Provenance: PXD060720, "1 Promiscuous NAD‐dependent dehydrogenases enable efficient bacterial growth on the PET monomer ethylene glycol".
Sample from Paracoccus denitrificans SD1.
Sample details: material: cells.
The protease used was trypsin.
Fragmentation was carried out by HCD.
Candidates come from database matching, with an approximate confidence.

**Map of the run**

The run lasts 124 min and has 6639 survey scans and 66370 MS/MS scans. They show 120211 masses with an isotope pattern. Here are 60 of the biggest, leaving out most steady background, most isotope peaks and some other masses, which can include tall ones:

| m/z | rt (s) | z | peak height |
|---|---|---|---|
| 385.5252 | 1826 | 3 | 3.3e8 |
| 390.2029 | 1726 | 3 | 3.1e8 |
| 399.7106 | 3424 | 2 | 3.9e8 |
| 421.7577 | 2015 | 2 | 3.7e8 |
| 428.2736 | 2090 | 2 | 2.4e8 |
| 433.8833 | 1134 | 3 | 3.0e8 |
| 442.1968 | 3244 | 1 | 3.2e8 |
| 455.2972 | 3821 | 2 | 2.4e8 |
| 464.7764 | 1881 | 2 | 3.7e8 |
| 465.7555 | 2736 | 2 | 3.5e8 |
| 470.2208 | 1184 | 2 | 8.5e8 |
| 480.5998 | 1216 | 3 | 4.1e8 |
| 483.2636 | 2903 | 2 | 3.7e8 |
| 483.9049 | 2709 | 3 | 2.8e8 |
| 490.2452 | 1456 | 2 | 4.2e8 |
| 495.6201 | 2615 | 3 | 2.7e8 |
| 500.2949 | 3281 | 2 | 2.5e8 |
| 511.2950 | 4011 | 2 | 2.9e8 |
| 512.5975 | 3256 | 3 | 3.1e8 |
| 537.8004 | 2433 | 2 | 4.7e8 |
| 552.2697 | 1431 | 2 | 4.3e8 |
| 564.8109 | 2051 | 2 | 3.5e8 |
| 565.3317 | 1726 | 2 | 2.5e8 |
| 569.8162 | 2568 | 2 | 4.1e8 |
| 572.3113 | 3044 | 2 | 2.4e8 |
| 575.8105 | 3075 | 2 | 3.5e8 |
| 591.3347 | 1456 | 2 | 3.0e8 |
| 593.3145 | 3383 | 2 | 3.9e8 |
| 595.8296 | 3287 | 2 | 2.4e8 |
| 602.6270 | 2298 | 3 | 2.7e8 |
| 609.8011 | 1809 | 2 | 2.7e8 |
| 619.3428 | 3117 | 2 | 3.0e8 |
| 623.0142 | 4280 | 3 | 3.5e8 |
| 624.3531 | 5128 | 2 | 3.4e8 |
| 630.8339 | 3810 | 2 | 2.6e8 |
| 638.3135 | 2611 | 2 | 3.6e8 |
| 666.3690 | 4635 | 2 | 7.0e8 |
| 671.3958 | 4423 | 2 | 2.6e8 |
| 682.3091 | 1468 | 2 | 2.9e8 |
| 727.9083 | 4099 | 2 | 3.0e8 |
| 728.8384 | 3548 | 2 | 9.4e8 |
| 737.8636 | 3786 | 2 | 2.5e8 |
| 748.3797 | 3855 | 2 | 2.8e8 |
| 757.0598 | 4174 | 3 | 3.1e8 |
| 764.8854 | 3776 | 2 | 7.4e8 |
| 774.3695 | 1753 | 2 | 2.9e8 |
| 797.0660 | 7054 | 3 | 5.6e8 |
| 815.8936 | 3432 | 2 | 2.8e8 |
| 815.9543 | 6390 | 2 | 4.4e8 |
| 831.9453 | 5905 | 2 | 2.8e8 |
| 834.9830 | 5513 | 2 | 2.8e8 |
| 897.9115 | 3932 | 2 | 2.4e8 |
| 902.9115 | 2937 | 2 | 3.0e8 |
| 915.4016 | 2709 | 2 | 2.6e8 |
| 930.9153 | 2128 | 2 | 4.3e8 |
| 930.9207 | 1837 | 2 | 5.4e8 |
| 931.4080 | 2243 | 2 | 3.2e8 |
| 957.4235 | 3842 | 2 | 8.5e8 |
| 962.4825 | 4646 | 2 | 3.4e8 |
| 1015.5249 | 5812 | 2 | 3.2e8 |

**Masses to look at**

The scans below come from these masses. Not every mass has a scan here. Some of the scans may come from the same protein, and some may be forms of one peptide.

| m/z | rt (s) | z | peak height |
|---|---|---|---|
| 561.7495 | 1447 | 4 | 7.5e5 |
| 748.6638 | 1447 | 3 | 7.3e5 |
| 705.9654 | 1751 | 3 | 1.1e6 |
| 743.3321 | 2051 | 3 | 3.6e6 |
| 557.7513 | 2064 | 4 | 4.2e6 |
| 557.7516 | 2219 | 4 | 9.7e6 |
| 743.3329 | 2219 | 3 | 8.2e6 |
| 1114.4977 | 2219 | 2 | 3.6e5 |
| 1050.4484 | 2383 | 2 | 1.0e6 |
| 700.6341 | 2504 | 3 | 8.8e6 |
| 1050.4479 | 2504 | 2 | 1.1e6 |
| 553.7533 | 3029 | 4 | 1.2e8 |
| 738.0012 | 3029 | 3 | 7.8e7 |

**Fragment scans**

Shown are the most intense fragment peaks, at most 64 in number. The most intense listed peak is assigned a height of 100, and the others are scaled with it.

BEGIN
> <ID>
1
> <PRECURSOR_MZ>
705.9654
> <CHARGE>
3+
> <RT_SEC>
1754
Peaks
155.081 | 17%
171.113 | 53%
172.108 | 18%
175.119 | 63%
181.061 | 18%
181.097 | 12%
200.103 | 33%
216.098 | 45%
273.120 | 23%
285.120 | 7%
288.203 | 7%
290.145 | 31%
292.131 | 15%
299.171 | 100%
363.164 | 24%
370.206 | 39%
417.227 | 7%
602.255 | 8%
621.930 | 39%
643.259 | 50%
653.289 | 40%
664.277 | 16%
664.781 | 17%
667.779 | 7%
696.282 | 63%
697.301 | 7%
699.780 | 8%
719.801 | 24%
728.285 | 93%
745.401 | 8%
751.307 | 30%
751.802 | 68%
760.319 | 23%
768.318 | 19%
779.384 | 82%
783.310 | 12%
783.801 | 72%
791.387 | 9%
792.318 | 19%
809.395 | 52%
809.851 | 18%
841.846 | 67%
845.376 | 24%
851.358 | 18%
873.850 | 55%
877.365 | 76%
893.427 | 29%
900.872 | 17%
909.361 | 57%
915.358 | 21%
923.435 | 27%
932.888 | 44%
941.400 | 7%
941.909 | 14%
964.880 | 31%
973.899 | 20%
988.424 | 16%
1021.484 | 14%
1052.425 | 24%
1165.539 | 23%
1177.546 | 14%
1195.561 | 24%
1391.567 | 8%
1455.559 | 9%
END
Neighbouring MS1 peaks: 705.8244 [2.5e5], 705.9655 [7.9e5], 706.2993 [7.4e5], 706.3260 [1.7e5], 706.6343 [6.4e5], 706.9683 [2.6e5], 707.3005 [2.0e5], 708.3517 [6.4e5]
Interpreted peaks: y1 +R = 175.119; y2 +D = 290.145; y5 +SFE = 653.289; y6 +D = 768.318; y7 +M(+15.99) = 915.358; y8 +H = 1052.425; y11^2+ +AM(+15.99)Q = 699.780; y12 +G = 1455.559; y12^2+ = 728.285; y13^2+ +Q = 792.318; y14^2+ +Y = 873.850; y15^2+ +A = 909.361; b2 +GI = 171.113; b3 +Q = 299.171; b4 +A = 370.206; y2-NH3 = 273.120; y7-CH4SO = 851.358; y11-CH4SO^2+ = 667.779; y12-CH4SO = 1391.567; y12-CH4SO^2+ = 696.282; y13-CH4SO^2+ = 760.319; y13-H2O^2+ = 783.310; y13-NH3^2+ = 783.801; y14-CH4SO^2+ = 841.846; y15-CH4SO^2+ = 877.365; y16-NH3^2+ = 964.880; internal-QAY = 363.164
Best candidate: GIQAYQGAM(+15.99)QHM(+15.99)DSFEDR, 99%
From: 3-hydroxy-D-aspartate aldolase (bhcC, A1B8Z1)

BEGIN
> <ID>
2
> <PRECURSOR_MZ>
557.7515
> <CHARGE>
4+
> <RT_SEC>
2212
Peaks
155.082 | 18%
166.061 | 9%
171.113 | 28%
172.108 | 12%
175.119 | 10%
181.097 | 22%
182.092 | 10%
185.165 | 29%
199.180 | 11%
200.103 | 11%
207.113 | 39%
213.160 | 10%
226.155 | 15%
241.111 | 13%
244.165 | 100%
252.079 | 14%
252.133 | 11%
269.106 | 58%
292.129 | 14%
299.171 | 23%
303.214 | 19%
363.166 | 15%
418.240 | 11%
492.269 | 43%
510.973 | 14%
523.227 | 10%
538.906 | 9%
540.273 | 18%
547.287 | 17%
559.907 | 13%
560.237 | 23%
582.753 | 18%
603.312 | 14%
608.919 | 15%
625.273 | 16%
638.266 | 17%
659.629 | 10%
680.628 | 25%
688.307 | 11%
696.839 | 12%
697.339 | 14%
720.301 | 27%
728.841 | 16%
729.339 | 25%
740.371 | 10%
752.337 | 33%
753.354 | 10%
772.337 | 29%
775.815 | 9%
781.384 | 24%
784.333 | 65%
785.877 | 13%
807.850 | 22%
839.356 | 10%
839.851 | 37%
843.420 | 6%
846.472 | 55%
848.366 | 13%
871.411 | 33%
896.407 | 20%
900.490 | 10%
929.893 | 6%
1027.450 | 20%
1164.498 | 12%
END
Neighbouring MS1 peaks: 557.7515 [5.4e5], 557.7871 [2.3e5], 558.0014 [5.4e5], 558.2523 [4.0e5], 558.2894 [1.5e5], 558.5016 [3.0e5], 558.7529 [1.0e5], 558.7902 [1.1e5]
Compared with scan 1, the neutral mass is about 112.10 Da heavier. Recurring here: that scan's b2 and b3. Shifted by that mass, divided by the ion's charge: scan 1's y7 to 1027.450 (y8 here), y12^2+ to 784.333 (y13^2+ here), y13^2+ to 848.366 (y14^2+ here), y14^2+ to 929.893 (y15^2+ here).
Interpreted peaks: y2 +RK = 303.214; y3 +D = 418.240; y4 +E = 547.287; y6 +SF = 781.384; y7 +D = 896.407; y8 +M = 1027.450; y9 +H = 1164.498; y9^2+ = 582.753; y11^2+ +M(+15.99)Q = 720.301; y13^2+ +GA = 784.333; y13^3+ = 523.227; y14^2+ +Q = 848.366; y15^2+ +Y = 929.893; b2 +GI = 171.113; b3 +Q = 299.171; y10-NH3^2+ = 638.266; y11-CH4SO^2+ = 688.307; y13-CH4SO^2+ = 752.337; y13-NH3^2+ = 775.815; y14-H2O^2+ = 839.356; y14-NH3^2+ = 839.851; internal-QAY = 363.166
Best candidate: GIQAYQGAM(+15.99)QHMDSFEDRK, 99%
From: 3-hydroxy-D-aspartate aldolase (bhcC, A1B8Z1)
Probable co-eluting peptide: MHGGEIFVPK/2 at m/z 557.79, with y2 = 244.165; b2 = 269.106; b6 = 625.273; b7 = 772.337; y8 = 846.472; b8 = 871.411

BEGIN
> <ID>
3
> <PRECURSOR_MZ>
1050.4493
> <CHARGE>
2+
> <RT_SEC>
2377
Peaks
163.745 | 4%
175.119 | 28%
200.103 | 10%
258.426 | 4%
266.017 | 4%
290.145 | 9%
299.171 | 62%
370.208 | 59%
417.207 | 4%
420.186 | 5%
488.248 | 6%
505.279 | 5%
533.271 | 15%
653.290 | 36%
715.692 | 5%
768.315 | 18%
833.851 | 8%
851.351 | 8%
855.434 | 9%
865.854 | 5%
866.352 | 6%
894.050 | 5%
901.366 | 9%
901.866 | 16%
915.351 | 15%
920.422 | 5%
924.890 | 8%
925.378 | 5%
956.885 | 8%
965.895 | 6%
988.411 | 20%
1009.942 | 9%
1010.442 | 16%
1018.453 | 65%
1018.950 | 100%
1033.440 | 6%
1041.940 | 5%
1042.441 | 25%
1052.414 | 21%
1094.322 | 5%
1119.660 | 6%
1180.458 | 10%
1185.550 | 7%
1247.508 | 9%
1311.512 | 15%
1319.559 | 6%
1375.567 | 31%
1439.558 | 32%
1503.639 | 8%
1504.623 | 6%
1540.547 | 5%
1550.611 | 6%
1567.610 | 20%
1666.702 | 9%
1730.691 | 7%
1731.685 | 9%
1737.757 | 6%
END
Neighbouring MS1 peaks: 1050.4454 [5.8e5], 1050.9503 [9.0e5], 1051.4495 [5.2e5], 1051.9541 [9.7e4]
Compared with scan 1, the neutral mass is about 15.99 Da lighter. The peaks in common include scan 1's b3, b4, y1, y2, y5, y6, y7 and y8. Moved by the same mass, divided by the ion's charge: that scan's y12 to 1439.558, y14^2+ to 865.854, y15^2+ to 901.366.
Interpreted peaks: y1 +R = 175.119; y2 +D = 290.145; y5 +SFE = 653.290; y6 +D = 768.315; y7 +M(+15.99) = 915.351; y8 +H = 1052.414; y9 +Q = 1180.458; y10 +M = 1311.512; y12 +GA = 1439.558; y13 +Q = 1567.610; y14 +Y = 1730.691; y14^2+ = 865.854; y15^2+ +A = 901.366; b3 +GIQ = 299.171; b4 +A = 370.208; b5 +Y = 533.271; b9 = 920.422; b11 +QH = 1185.550; y7-CH4SO = 851.351; y8-CH4SO = 988.411; y10-CH4SO = 1247.508; y12-CH4SO = 1375.567; y13-NH3 = 1550.611; y14-CH4SO^2+ = 833.851; y16-NH3^2+ = 956.885; a5 = 505.279; precursor-CH4SO^2+ = 1018.453; precursor-NH3^2+ = 1041.940; internal-QA = 200.103; internal-AYQG = 420.186; y14^2+ M+1 = 866.352; y15^2+ M+1 = 901.866; precursor-CH4SO^2+ M+1 = 1018.950; y14 M+1 = 1731.685
Best candidate: GIQAYQGAMQHM(+15.99)DSFEDR, 99%
From: 3-hydroxy-D-aspartate aldolase (bhcC, A1B8Z1)

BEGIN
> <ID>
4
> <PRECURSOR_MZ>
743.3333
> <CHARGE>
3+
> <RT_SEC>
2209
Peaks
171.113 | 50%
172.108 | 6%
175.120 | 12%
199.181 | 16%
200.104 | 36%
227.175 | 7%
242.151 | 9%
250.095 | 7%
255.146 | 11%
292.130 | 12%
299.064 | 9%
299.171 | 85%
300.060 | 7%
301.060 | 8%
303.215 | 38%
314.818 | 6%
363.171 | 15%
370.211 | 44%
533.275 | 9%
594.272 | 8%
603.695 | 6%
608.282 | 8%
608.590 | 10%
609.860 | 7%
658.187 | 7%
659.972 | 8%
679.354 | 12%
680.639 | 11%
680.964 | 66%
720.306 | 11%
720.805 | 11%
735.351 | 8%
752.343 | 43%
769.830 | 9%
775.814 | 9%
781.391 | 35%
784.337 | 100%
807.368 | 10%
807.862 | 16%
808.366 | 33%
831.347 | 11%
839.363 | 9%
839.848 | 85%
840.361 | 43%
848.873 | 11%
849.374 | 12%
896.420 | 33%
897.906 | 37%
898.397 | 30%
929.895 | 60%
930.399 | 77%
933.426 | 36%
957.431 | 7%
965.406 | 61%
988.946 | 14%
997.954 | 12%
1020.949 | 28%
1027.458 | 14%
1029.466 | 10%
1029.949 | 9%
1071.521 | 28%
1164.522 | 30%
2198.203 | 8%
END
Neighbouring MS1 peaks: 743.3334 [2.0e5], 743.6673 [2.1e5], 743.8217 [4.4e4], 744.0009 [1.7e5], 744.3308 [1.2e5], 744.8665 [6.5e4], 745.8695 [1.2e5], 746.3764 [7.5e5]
The same neutral mass as scan 2, at another charge and at about the same time. The peaks in common include scan 2's y2, y6, y7, y8, y9, y11^2+, y13^2+ and y15^2+.
Interpreted peaks: y2 +RK = 303.215; y6 = 781.391; y7 +D = 896.420; y8 +M = 1027.458; y9 +H = 1164.522; y11^2+ +M(+15.99)Q = 720.306; y13^2+ +GA = 784.337; y15^2+ +YQ = 929.895; y16^2+ +A = 965.406; y17^2+ +Q = 1029.466; b2 +GI = 171.113; b3 +Q = 299.171; b4 +A = 370.211; b5 +Y = 533.275; y13-CH4SO^2+ = 752.343; y13-NH3^2+ = 775.814; y14-H2O^2+ = 839.363; y14-NH3^2+ = 839.848; y15-CH4SO^2+ = 897.906; y16-CH4SO^2+ = 933.426; y17-NH3^2+ = 1020.949; internal-QA-CO = 172.108; internal-QA = 200.104; internal-IQ = 242.151; internal-YQ = 292.130; internal-QAY = 363.171; y11^2+ M+1 = 720.805; y15^2+ M+1 = 930.399
Best candidate: GIQAYQGAM(+15.99)QHMDSFEDRK, 99%
From: 3-hydroxy-D-aspartate aldolase (bhcC, A1B8Z1)

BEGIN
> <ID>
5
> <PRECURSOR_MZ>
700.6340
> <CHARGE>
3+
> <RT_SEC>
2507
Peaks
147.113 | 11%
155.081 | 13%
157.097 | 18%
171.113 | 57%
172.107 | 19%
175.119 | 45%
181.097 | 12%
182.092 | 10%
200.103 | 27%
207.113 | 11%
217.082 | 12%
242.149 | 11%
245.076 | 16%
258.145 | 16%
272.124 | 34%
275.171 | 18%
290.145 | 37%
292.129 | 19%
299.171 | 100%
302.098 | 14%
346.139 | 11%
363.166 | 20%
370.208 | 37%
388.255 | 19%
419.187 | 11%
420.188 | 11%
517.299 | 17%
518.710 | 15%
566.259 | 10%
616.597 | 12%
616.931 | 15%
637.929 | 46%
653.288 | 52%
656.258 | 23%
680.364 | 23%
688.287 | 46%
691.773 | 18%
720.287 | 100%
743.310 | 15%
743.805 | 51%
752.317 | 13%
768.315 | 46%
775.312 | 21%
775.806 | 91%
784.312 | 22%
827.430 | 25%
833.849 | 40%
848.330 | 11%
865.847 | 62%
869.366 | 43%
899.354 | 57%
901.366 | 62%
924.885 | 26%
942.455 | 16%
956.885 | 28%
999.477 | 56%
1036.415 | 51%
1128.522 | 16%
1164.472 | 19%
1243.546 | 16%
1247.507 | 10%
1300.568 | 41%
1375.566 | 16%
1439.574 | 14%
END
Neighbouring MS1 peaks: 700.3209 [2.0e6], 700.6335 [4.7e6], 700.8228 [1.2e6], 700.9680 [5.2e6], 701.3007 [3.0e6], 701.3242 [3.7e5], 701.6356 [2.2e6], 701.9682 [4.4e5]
Same neutral mass as scan 3, in a different charge state, but 2 min later. A modification may sit on another residue here, which would move the fragments between the two sites. The peaks in common include scan 3's b4, y1, y2, y5, y6, y12, y14^2+ and y15^2+.
Interpreted peaks: y1 +R = 175.119; y2 +D = 290.145; y3 +E = 419.187; y4 +F = 566.259; y5 +S = 653.288; y6 +D = 768.315; y7 +M = 899.354; y8 +H = 1036.415; y8^2+ = 518.710; y9 +Q = 1164.472; y10^2+ +M(+15.99) = 656.258; y11^2+ +A = 691.773; y12 +G = 1439.574; y12^2+ = 720.287; y13^2+ +Q = 784.312; y14^2+ +Y = 865.847; y15^2+ +A = 901.366; b2 +GI = 171.113; b3 +Q = 299.171; b4 +A = 370.208; y10-CH4SO = 1247.507; y12-CH4SO = 1375.566; y12-CH4SO^2+ = 688.287; y13-CH4SO^2+ = 752.317; y13-H2O^2+ = 775.312; y13-NH3^2+ = 775.806; y14-CH4SO^2+ = 833.849; y15-CH4SO^2+ = 869.366; y16-NH3^2+ = 956.885; internal-QA-CO = 172.107; internal-QA = 200.103; internal-ED-CO = 217.082; internal-IQ = 242.149; internal-ED = 245.076; internal-YQ = 292.129; internal-QAY = 363.166; internal-AYQG = 420.188
Best candidate: GIQAYQGAM(+15.99)QHMDSFEDR, 99%
From: 3-hydroxy-D-aspartate aldolase (bhcC, A1B8Z1)
Probable co-eluting peptide: VGDEGDFYEIQK/2 at m/z 700.32, with y1 = 147.113; b2 = 157.097; b3 = 272.124; y2 = 275.171; y3 = 388.255; y4 = 517.299; y5 = 680.364; y6 = 827.430; y7 = 942.455; y8 = 999.477; y9 = 1128.522; y10 = 1243.546; y11 = 1300.568

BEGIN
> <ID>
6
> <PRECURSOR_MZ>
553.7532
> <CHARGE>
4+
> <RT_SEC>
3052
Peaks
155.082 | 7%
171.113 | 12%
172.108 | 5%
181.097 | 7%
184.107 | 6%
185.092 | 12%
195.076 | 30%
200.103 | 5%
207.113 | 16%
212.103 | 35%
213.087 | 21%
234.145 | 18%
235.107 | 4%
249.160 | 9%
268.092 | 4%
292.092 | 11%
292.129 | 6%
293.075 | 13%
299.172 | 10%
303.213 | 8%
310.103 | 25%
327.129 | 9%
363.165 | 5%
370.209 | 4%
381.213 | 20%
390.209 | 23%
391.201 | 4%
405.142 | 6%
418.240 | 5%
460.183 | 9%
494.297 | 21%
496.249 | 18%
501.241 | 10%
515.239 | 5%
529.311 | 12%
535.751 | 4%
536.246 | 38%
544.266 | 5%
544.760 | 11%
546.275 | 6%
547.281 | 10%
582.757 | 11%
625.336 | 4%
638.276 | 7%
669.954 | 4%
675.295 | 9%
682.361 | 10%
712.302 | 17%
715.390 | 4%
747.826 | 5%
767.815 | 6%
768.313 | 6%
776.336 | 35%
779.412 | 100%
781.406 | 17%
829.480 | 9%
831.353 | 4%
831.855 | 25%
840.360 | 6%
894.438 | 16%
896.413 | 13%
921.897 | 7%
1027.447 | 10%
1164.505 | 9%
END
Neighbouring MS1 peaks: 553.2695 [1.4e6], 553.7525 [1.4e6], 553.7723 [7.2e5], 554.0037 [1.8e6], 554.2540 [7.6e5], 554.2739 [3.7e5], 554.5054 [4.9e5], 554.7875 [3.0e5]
Compared with scan 2, this peptide measures about 15.99 Da lighter. The peaks in common include scan 2's b3, y2, y3, y4, y7, y8, y9 and y9^2+. Shifted by that mass, divided by the ion's charge: that scan's y11^2+ to 712.302, y13^2+ to 776.336, y14^2+ to 840.360, y15^2+ to 921.897.
Interpreted peaks: y2 +RK = 303.213; y3 +D = 418.240; y4 +E = 547.281; y6^2+ +SF = 391.201; y7 +D = 896.413; y8 +M = 1027.447; y9 +H = 1164.505; y9^2+ = 582.757; y11^2+ +MQ = 712.302; y12^2+ +A = 747.826; y13^2+ +G = 776.336; y14^2+ +Q = 840.360; y15^2+ +Y = 921.897; b2 +GI = 171.113; b3 +Q = 299.172; b4 +A = 370.209; y10-NH3^2+ = 638.276; y13-NH3^2+ = 767.815; y14-H2O^2+ = 831.353; y14-NH3^2+ = 831.855; internal-QAY = 363.165; y13-NH3^2+ M+1 = 768.313
Best candidate: GIQAYQGAMQHMDSFEDRK, 99%
From: 3-hydroxy-D-aspartate aldolase (bhcC, A1B8Z1)

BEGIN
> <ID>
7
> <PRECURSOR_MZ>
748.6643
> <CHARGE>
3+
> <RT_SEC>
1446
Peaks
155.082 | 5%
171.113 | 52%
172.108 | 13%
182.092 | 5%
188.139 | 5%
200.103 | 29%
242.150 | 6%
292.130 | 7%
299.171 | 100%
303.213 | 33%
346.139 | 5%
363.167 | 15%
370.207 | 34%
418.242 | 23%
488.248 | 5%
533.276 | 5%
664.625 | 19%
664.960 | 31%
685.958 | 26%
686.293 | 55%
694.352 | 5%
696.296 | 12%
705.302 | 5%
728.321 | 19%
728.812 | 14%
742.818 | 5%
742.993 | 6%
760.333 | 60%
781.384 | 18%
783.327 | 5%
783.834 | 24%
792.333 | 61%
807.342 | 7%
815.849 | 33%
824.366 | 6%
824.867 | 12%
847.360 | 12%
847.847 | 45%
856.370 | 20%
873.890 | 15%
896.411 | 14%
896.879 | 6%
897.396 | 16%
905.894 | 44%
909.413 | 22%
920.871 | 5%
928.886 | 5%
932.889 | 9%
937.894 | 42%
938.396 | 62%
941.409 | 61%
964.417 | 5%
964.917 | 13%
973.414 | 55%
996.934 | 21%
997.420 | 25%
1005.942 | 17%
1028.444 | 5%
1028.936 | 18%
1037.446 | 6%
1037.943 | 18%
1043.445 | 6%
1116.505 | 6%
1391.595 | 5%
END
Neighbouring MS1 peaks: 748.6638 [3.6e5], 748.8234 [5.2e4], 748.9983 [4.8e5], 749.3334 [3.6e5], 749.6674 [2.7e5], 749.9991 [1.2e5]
Compared with scan 4, this peptide measures about 15.99 Da heavier. Recurring here: scan 4's b2, b3, b4, b5, y2, y6 and y7. Moved by the same mass, divided by the ion's charge: that scan's y8 to 1043.445, y13^2+ to 792.333, y15^2+ to 937.894, y16^2+ to 973.414, y17^2+ to 1037.446.
Interpreted peaks: y2 +RK = 303.213; y3 +D = 418.242; y5 +FE = 694.352; y6 +S = 781.384; y7 +D = 896.411; y8 +M(+15.99) = 1043.445; y13^2+ = 792.333; y14^2+ +Q = 856.370; y15^2+ +Y = 937.894; y16^2+ +A = 973.414; y17^2+ +Q = 1037.446; b2 +GI = 171.113; b3 +Q = 299.171; b4 +A = 370.207; b5 +Y = 533.276; y9-CH4SO = 1116.505; y11-CH4SO = 1391.595; y13-CH4SO^2+ = 760.333; y13-H2O^2+ = 783.327; y14-CH4SO^2+ = 824.366; y14-H2O^2+ = 847.360; y14-NH3^2+ = 847.847; y15-CH4SO^2+ = 905.894; y15-H2O^2+ = 928.886; y16-CH4SO^2+ = 941.409; y17-H2O^2+ = 1028.444; y17-NH3^2+ = 1028.936; precursor-NH3^3+ = 742.993; internal-QA-CO = 172.108; internal-QA = 200.103; internal-IQ = 242.150; internal-YQ = 292.130; internal-QAY = 363.167; y14-CH4SO^2+ M+1 = 824.867; y15^2+ M+1 = 938.396
Best candidate: GIQAYQGAM(+15.99)QHM(+15.99)DSFEDRK, 99%
From: 3-hydroxy-D-aspartate aldolase (bhcC, A1B8Z1)

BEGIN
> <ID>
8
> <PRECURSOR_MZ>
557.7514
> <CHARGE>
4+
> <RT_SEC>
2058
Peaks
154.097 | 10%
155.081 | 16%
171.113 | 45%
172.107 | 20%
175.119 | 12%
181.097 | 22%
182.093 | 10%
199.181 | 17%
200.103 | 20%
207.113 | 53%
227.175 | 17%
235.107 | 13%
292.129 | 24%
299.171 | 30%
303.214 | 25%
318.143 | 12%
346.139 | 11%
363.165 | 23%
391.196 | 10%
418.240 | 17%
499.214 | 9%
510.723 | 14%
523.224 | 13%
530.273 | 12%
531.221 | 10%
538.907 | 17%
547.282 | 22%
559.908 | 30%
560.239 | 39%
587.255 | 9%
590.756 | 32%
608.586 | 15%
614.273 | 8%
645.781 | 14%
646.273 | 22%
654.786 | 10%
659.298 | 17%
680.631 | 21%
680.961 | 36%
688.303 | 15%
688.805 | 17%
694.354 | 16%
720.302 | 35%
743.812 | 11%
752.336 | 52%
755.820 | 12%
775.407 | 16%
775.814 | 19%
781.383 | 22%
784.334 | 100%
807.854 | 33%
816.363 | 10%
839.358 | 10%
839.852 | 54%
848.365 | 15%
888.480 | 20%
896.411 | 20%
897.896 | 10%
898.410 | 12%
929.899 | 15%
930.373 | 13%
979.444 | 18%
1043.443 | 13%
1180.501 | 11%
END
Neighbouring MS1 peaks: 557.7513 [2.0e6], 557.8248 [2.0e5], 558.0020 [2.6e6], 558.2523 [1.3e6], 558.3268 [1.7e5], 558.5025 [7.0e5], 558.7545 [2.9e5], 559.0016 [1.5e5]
The same precursor as scan 2, but 3 min earlier. A modification may sit on another residue here, which would move the fragments between the two sites. The peaks in common include that scan's y4, y6, y7, y11^2+, y13^2+, y13^3+, y14^2+ and y15^2+.
Interpreted peaks: y2 +RK = 303.214; y3 +D = 418.240; y4 +E = 547.282; y5 +F = 694.354; y6 +S = 781.383; y6^2+ = 391.196; y7 +D = 896.411; y8 +M(+15.99) = 1043.443; y9 +H = 1180.501; y9^2+ = 590.756; y10^2+ +Q = 654.786; y11^2+ +M = 720.302; y12^2+ +A = 755.820; y13^2+ +G = 784.334; y13^3+ = 523.224; y14^2+ +Q = 848.365; y15^2+ +Y = 929.899; b2 +GI = 171.113; b3 +Q = 299.171; y8-CH4SO = 979.444; y10-H2O^2+ = 645.781; y10-NH3^2+ = 646.273; y11-CH4SO^2+ = 688.303; y13-CH4SO^2+ = 752.336; y13-NH3^2+ = 775.814; y14-CH4SO^2+ = 816.363; y14-H2O^2+ = 839.358; y14-NH3^2+ = 839.852; y15-CH4SO^2+ = 897.896; internal-QA-CO = 172.107; internal-QA = 200.103; internal-AY-CO = 207.113; internal-AY = 235.107; internal-YQ = 292.129; internal-QAY = 363.165; y11-CH4SO^2+ M+1 = 688.805
Best candidate: GIQAYQGAMQHM(+15.99)DSFEDRK, 99%
From: 3-hydroxy-D-aspartate aldolase (bhcC, A1B8Z1)

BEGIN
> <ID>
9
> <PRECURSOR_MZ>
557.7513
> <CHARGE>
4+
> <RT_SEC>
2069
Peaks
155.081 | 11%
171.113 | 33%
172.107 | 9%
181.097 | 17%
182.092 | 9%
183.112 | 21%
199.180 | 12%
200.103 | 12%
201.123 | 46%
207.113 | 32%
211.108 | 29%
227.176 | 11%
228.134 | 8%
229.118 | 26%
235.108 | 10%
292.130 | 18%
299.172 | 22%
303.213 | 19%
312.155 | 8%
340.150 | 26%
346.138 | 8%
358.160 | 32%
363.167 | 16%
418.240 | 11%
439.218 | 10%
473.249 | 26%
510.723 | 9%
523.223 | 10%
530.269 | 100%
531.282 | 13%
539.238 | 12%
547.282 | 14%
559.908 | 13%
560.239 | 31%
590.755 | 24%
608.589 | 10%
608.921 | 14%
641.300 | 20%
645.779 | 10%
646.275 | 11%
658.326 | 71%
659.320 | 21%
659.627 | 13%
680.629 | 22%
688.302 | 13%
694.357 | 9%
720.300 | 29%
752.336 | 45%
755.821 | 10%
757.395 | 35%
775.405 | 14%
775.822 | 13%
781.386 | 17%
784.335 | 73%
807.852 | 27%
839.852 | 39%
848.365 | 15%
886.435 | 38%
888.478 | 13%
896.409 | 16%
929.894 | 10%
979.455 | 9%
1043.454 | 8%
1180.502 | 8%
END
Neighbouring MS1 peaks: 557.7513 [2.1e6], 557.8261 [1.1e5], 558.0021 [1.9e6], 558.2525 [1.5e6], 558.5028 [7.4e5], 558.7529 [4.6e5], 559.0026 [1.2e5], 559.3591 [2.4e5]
The same precursor as scan 8 and at about the same time. The peaks in common include that scan's y9, y9^2+, y11^2+, y12^2+, y13^2+, y13^3+, y14^2+ and y15^2+.
Interpreted peaks: y2 +RK = 303.213; y3 +D = 418.240; y4 +E = 547.282; y5 +F = 694.357; y6 +S = 781.386; y7 +D = 896.409; y8 +M(+15.99) = 1043.454; y9 +H = 1180.502; y9^2+ = 590.755; y11^2+ +MQ = 720.300; y12^2+ +A = 755.821; y13^2+ +G = 784.335; y13^3+ = 523.223; y14^2+ +Q = 848.365; y15^2+ +Y = 929.894; b2 +GI = 171.113; b3 +Q = 299.172; y10-H2O^2+ = 645.779; y10-NH3^2+ = 646.275; y11-CH4SO^2+ = 688.302; y13-CH4SO^2+ = 752.336; y13-NH3^2+ = 775.822; y14-NH3^2+ = 839.852; internal-QAY = 363.167
Best candidate: GIQAYQGAMQHM(+15.99)DSFEDRK, 99%
From: 3-hydroxy-D-aspartate aldolase (bhcC, A1B8Z1)

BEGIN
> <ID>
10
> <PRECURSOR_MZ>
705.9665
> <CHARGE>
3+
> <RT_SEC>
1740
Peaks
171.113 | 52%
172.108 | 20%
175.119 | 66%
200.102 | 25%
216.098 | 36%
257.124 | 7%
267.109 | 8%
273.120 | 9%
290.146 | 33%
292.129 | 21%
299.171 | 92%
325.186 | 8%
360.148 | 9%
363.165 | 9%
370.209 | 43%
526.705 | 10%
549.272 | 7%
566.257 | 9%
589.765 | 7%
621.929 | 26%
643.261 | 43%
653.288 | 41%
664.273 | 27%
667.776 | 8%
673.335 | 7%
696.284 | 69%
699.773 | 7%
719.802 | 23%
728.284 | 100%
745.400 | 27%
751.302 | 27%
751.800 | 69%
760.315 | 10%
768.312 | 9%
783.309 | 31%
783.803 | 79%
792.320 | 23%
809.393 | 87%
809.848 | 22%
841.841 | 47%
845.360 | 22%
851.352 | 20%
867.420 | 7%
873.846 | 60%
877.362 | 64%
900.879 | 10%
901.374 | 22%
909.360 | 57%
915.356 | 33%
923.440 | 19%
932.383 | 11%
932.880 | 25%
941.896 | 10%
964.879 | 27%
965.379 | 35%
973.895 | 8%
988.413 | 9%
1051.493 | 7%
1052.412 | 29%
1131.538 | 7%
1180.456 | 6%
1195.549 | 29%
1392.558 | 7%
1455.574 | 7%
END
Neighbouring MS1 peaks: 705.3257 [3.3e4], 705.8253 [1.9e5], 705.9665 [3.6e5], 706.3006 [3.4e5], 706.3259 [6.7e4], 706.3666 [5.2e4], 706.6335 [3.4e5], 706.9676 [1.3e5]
The same precursor as scan 1 and at about the same time. Shared peaks include scan 1's y7, y8, y11^2+, y12, y12^2+, y13^2+, y14^2+ and y15^2+.
Interpreted peaks: y1 +R = 175.119; y2 +D = 290.146; y4 +FE = 566.257; y5 +S = 653.288; y6 +D = 768.312; y7 +M(+15.99) = 915.356; y8 +H = 1052.412; y8^2+ = 526.705; y9 +Q = 1180.456; y11^2+ +AM(+15.99) = 699.773; y12 +G = 1455.574; y12^2+ = 728.284; y13^2+ +Q = 792.320; y14^2+ +Y = 873.846; y15^2+ +A = 909.360; b2 +GI = 171.113; b3 +Q = 299.171; b4 +A = 370.209; y2-NH3 = 273.120; y7-CH4SO = 851.352; y8-CH4SO = 988.413; y11-CH4SO^2+ = 667.776; y12-CH4SO^2+ = 696.284; y13-CH4SO^2+ = 760.315; y13-H2O^2+ = 783.309; y13-NH3^2+ = 783.803; y14-CH4SO^2+ = 841.841; y15-CH4SO^2+ = 877.362; y16-NH3^2+ = 964.879; internal-QA-CO = 172.108; internal-QA = 200.102; internal-QGA = 257.124; internal-YQ = 292.129; internal-QAY = 363.165; y16-NH3^2+ M+1 = 965.379
Best candidate: GIQAYQGAM(+15.99)QHM(+15.99)DSFEDR, 99%
From: 3-hydroxy-D-aspartate aldolase (bhcC, A1B8Z1)

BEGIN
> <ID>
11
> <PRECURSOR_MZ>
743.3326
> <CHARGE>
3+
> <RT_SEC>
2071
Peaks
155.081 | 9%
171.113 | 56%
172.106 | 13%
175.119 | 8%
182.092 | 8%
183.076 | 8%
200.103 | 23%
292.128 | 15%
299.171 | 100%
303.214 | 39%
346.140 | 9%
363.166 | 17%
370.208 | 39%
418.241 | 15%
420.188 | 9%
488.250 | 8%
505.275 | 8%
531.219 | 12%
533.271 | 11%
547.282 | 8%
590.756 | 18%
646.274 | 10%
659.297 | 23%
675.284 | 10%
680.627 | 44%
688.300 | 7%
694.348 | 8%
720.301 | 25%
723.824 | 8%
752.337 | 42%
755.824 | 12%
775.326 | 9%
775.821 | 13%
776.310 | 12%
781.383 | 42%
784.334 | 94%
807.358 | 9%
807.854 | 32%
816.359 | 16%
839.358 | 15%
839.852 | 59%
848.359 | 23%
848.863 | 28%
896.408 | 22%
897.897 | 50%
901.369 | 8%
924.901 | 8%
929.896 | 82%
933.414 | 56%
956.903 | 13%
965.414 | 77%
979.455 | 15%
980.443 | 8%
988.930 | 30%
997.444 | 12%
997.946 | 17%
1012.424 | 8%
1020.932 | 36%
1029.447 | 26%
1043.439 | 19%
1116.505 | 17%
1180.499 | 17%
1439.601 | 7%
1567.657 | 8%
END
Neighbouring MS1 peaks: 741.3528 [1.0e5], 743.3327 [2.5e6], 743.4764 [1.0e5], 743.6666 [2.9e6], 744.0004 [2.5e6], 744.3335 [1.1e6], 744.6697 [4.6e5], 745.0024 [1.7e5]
The same neutral mass as scan 9, in a different charge state and at about the same time. The peaks in common include scan 9's y8, y9, y9^2+, y11^2+, y12^2+, y13^2+, y14^2+ and y15^2+.
Interpreted peaks: y2 +RK = 303.214; y3 +D = 418.241; y4 +E = 547.282; y5 +F = 694.348; y6 +S = 781.383; y7 +D = 896.408; y8 +M(+15.99) = 1043.439; y9 +H = 1180.499; y9^2+ = 590.756; y11 +MQ = 1439.601; y11^2+ = 720.301; y12^2+ +A = 755.824; y13 +G = 1567.657; y13^2+ = 784.334; y14^2+ +Q = 848.359; y15^2+ +Y = 929.896; y16^2+ +A = 965.414; y17^2+ +Q = 1029.447; b2 +GI = 171.113; b3 +Q = 299.171; b4 +A = 370.208; b5 +Y = 533.271; y9-CH4SO = 1116.505; y10-NH3^2+ = 646.274; y12-CH4SO^2+ = 723.824; y13-CH4SO^2+ = 752.337; y13-H2O^2+ = 775.326; y13-NH3^2+ = 775.821; y14-CH4SO^2+ = 816.359; y14-H2O^2+ = 839.358; y14-NH3^2+ = 839.852; y15-CH4SO^2+ = 897.897; y16-CH4SO^2+ = 933.414; y16-NH3^2+ = 956.903; y17-CH4SO^2+ = 997.444; y17-NH3^2+ = 1020.932; a5 = 505.275; internal-QA-CO = 172.106; internal-QA = 200.103; internal-YQ = 292.128; internal-QAY = 363.166; internal-AYQG = 420.188; y14^2+ M+1 = 848.863; y17-CH4SO^2+ M+1 = 997.946
Best candidate: GIQAYQGAMQHM(+15.99)DSFEDRK, 99%
From: 3-hydroxy-D-aspartate aldolase (bhcC, A1B8Z1)

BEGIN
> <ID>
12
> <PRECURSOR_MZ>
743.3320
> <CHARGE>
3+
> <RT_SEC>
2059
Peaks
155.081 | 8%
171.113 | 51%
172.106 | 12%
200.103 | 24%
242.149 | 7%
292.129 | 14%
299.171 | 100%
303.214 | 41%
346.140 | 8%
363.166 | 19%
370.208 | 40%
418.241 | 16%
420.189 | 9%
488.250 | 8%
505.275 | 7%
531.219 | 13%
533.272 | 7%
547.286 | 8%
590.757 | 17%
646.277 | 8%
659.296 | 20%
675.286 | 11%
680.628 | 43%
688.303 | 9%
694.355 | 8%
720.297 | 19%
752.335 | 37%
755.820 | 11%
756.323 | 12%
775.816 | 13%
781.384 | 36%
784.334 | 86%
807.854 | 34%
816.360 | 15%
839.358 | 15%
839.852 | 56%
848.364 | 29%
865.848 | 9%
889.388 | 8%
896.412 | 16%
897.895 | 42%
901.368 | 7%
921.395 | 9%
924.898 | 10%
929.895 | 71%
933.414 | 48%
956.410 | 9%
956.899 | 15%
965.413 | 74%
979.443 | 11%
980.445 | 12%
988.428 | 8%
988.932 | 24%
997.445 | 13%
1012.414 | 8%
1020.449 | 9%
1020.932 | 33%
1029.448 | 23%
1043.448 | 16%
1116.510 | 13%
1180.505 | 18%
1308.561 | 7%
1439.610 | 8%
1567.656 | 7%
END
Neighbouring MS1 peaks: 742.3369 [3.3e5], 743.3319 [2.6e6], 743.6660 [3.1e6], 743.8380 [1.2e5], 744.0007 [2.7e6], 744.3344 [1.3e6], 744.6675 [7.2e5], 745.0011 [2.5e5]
Same precursor as scan 11 and at about the same time. Shared peaks include scan 11's y11, y12^2+, y13, y13^2+, y14^2+, y15^2+, y16^2+ and y17^2+.
Interpreted peaks: y2 +RK = 303.214; y3 +D = 418.241; y4 +E = 547.286; y5 +F = 694.355; y6 +S = 781.384; y7 +D = 896.412; y8 +M(+15.99) = 1043.448; y9 +H = 1180.505; y9^2+ = 590.757; y10 +Q = 1308.561; y11 +M = 1439.610; y12^2+ +A = 755.820; y13 +G = 1567.656; y13^2+ = 784.334; y14^2+ +Q = 848.364; y15^2+ +Y = 929.895; y16^2+ +A = 965.413; y17^2+ +Q = 1029.448; b2 +GI = 171.113; b3 +Q = 299.171; b4 +A = 370.208; b5 +Y = 533.272; y8-CH4SO = 979.443; y9-CH4SO = 1116.510; y10-NH3^2+ = 646.277; y13-CH4SO^2+ = 752.335; y13-NH3^2+ = 775.816; y14-CH4SO^2+ = 816.360; y14-H2O^2+ = 839.358; y14-NH3^2+ = 839.852; y15-CH4SO^2+ = 897.895; y16-CH4SO^2+ = 933.414; y16-H2O^2+ = 956.410; y16-NH3^2+ = 956.899; y17-CH4SO^2+ = 997.445; y17-H2O^2+ = 1020.449; y17-NH3^2+ = 1020.932; a5 = 505.275; internal-QA-CO = 172.106; internal-QA = 200.103; internal-IQ = 242.149; internal-YQ = 292.129; internal-QAY = 363.166; internal-AYQG = 420.189; y12^2+ M+1 = 756.323; y8-CH4SO M+1 = 980.445
Best candidate: GIQAYQGAMQHM(+15.99)DSFEDRK, 99%
From: 3-hydroxy-D-aspartate aldolase (bhcC, A1B8Z1)

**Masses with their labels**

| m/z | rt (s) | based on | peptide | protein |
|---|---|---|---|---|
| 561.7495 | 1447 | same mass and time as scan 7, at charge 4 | GIQAYQGAM(+15.99)QHM(+15.99)DSFEDRK | bhcC |
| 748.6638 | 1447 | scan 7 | GIQAYQGAM(+15.99)QHM(+15.99)DSFEDRK | bhcC |
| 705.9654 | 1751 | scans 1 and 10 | GIQAYQGAM(+15.99)QHM(+15.99)DSFEDR | bhcC |
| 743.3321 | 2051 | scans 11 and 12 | GIQAYQGAMQHM(+15.99)DSFEDRK | bhcC |
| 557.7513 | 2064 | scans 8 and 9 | GIQAYQGAMQHM(+15.99)DSFEDRK | bhcC |
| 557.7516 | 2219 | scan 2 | GIQAYQGAM(+15.99)QHMDSFEDRK | bhcC |
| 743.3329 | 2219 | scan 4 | GIQAYQGAM(+15.99)QHMDSFEDRK | bhcC |
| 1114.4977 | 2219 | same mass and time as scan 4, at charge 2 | GIQAYQGAM(+15.99)QHMDSFEDRK | bhcC |
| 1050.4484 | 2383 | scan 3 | GIQAYQGAMQHM(+15.99)DSFEDR | bhcC |
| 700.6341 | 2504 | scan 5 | GIQAYQGAM(+15.99)QHMDSFEDR | bhcC |
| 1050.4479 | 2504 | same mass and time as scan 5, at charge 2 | GIQAYQGAM(+15.99)QHMDSFEDR | bhcC |
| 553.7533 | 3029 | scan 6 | GIQAYQGAMQHMDSFEDRK | bhcC |
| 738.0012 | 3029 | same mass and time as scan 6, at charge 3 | GIQAYQGAMQHMDSFEDRK | bhcC |

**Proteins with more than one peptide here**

- Scans 1, 2, 3, 4, 5, 6, 7, 8, 9, 10, 11 and 12: 2 peptides of 3-hydroxy-D-aspartate aldolase (bhcC, A1B8Z1). These scans cover residues 188-206 of its 387 residues.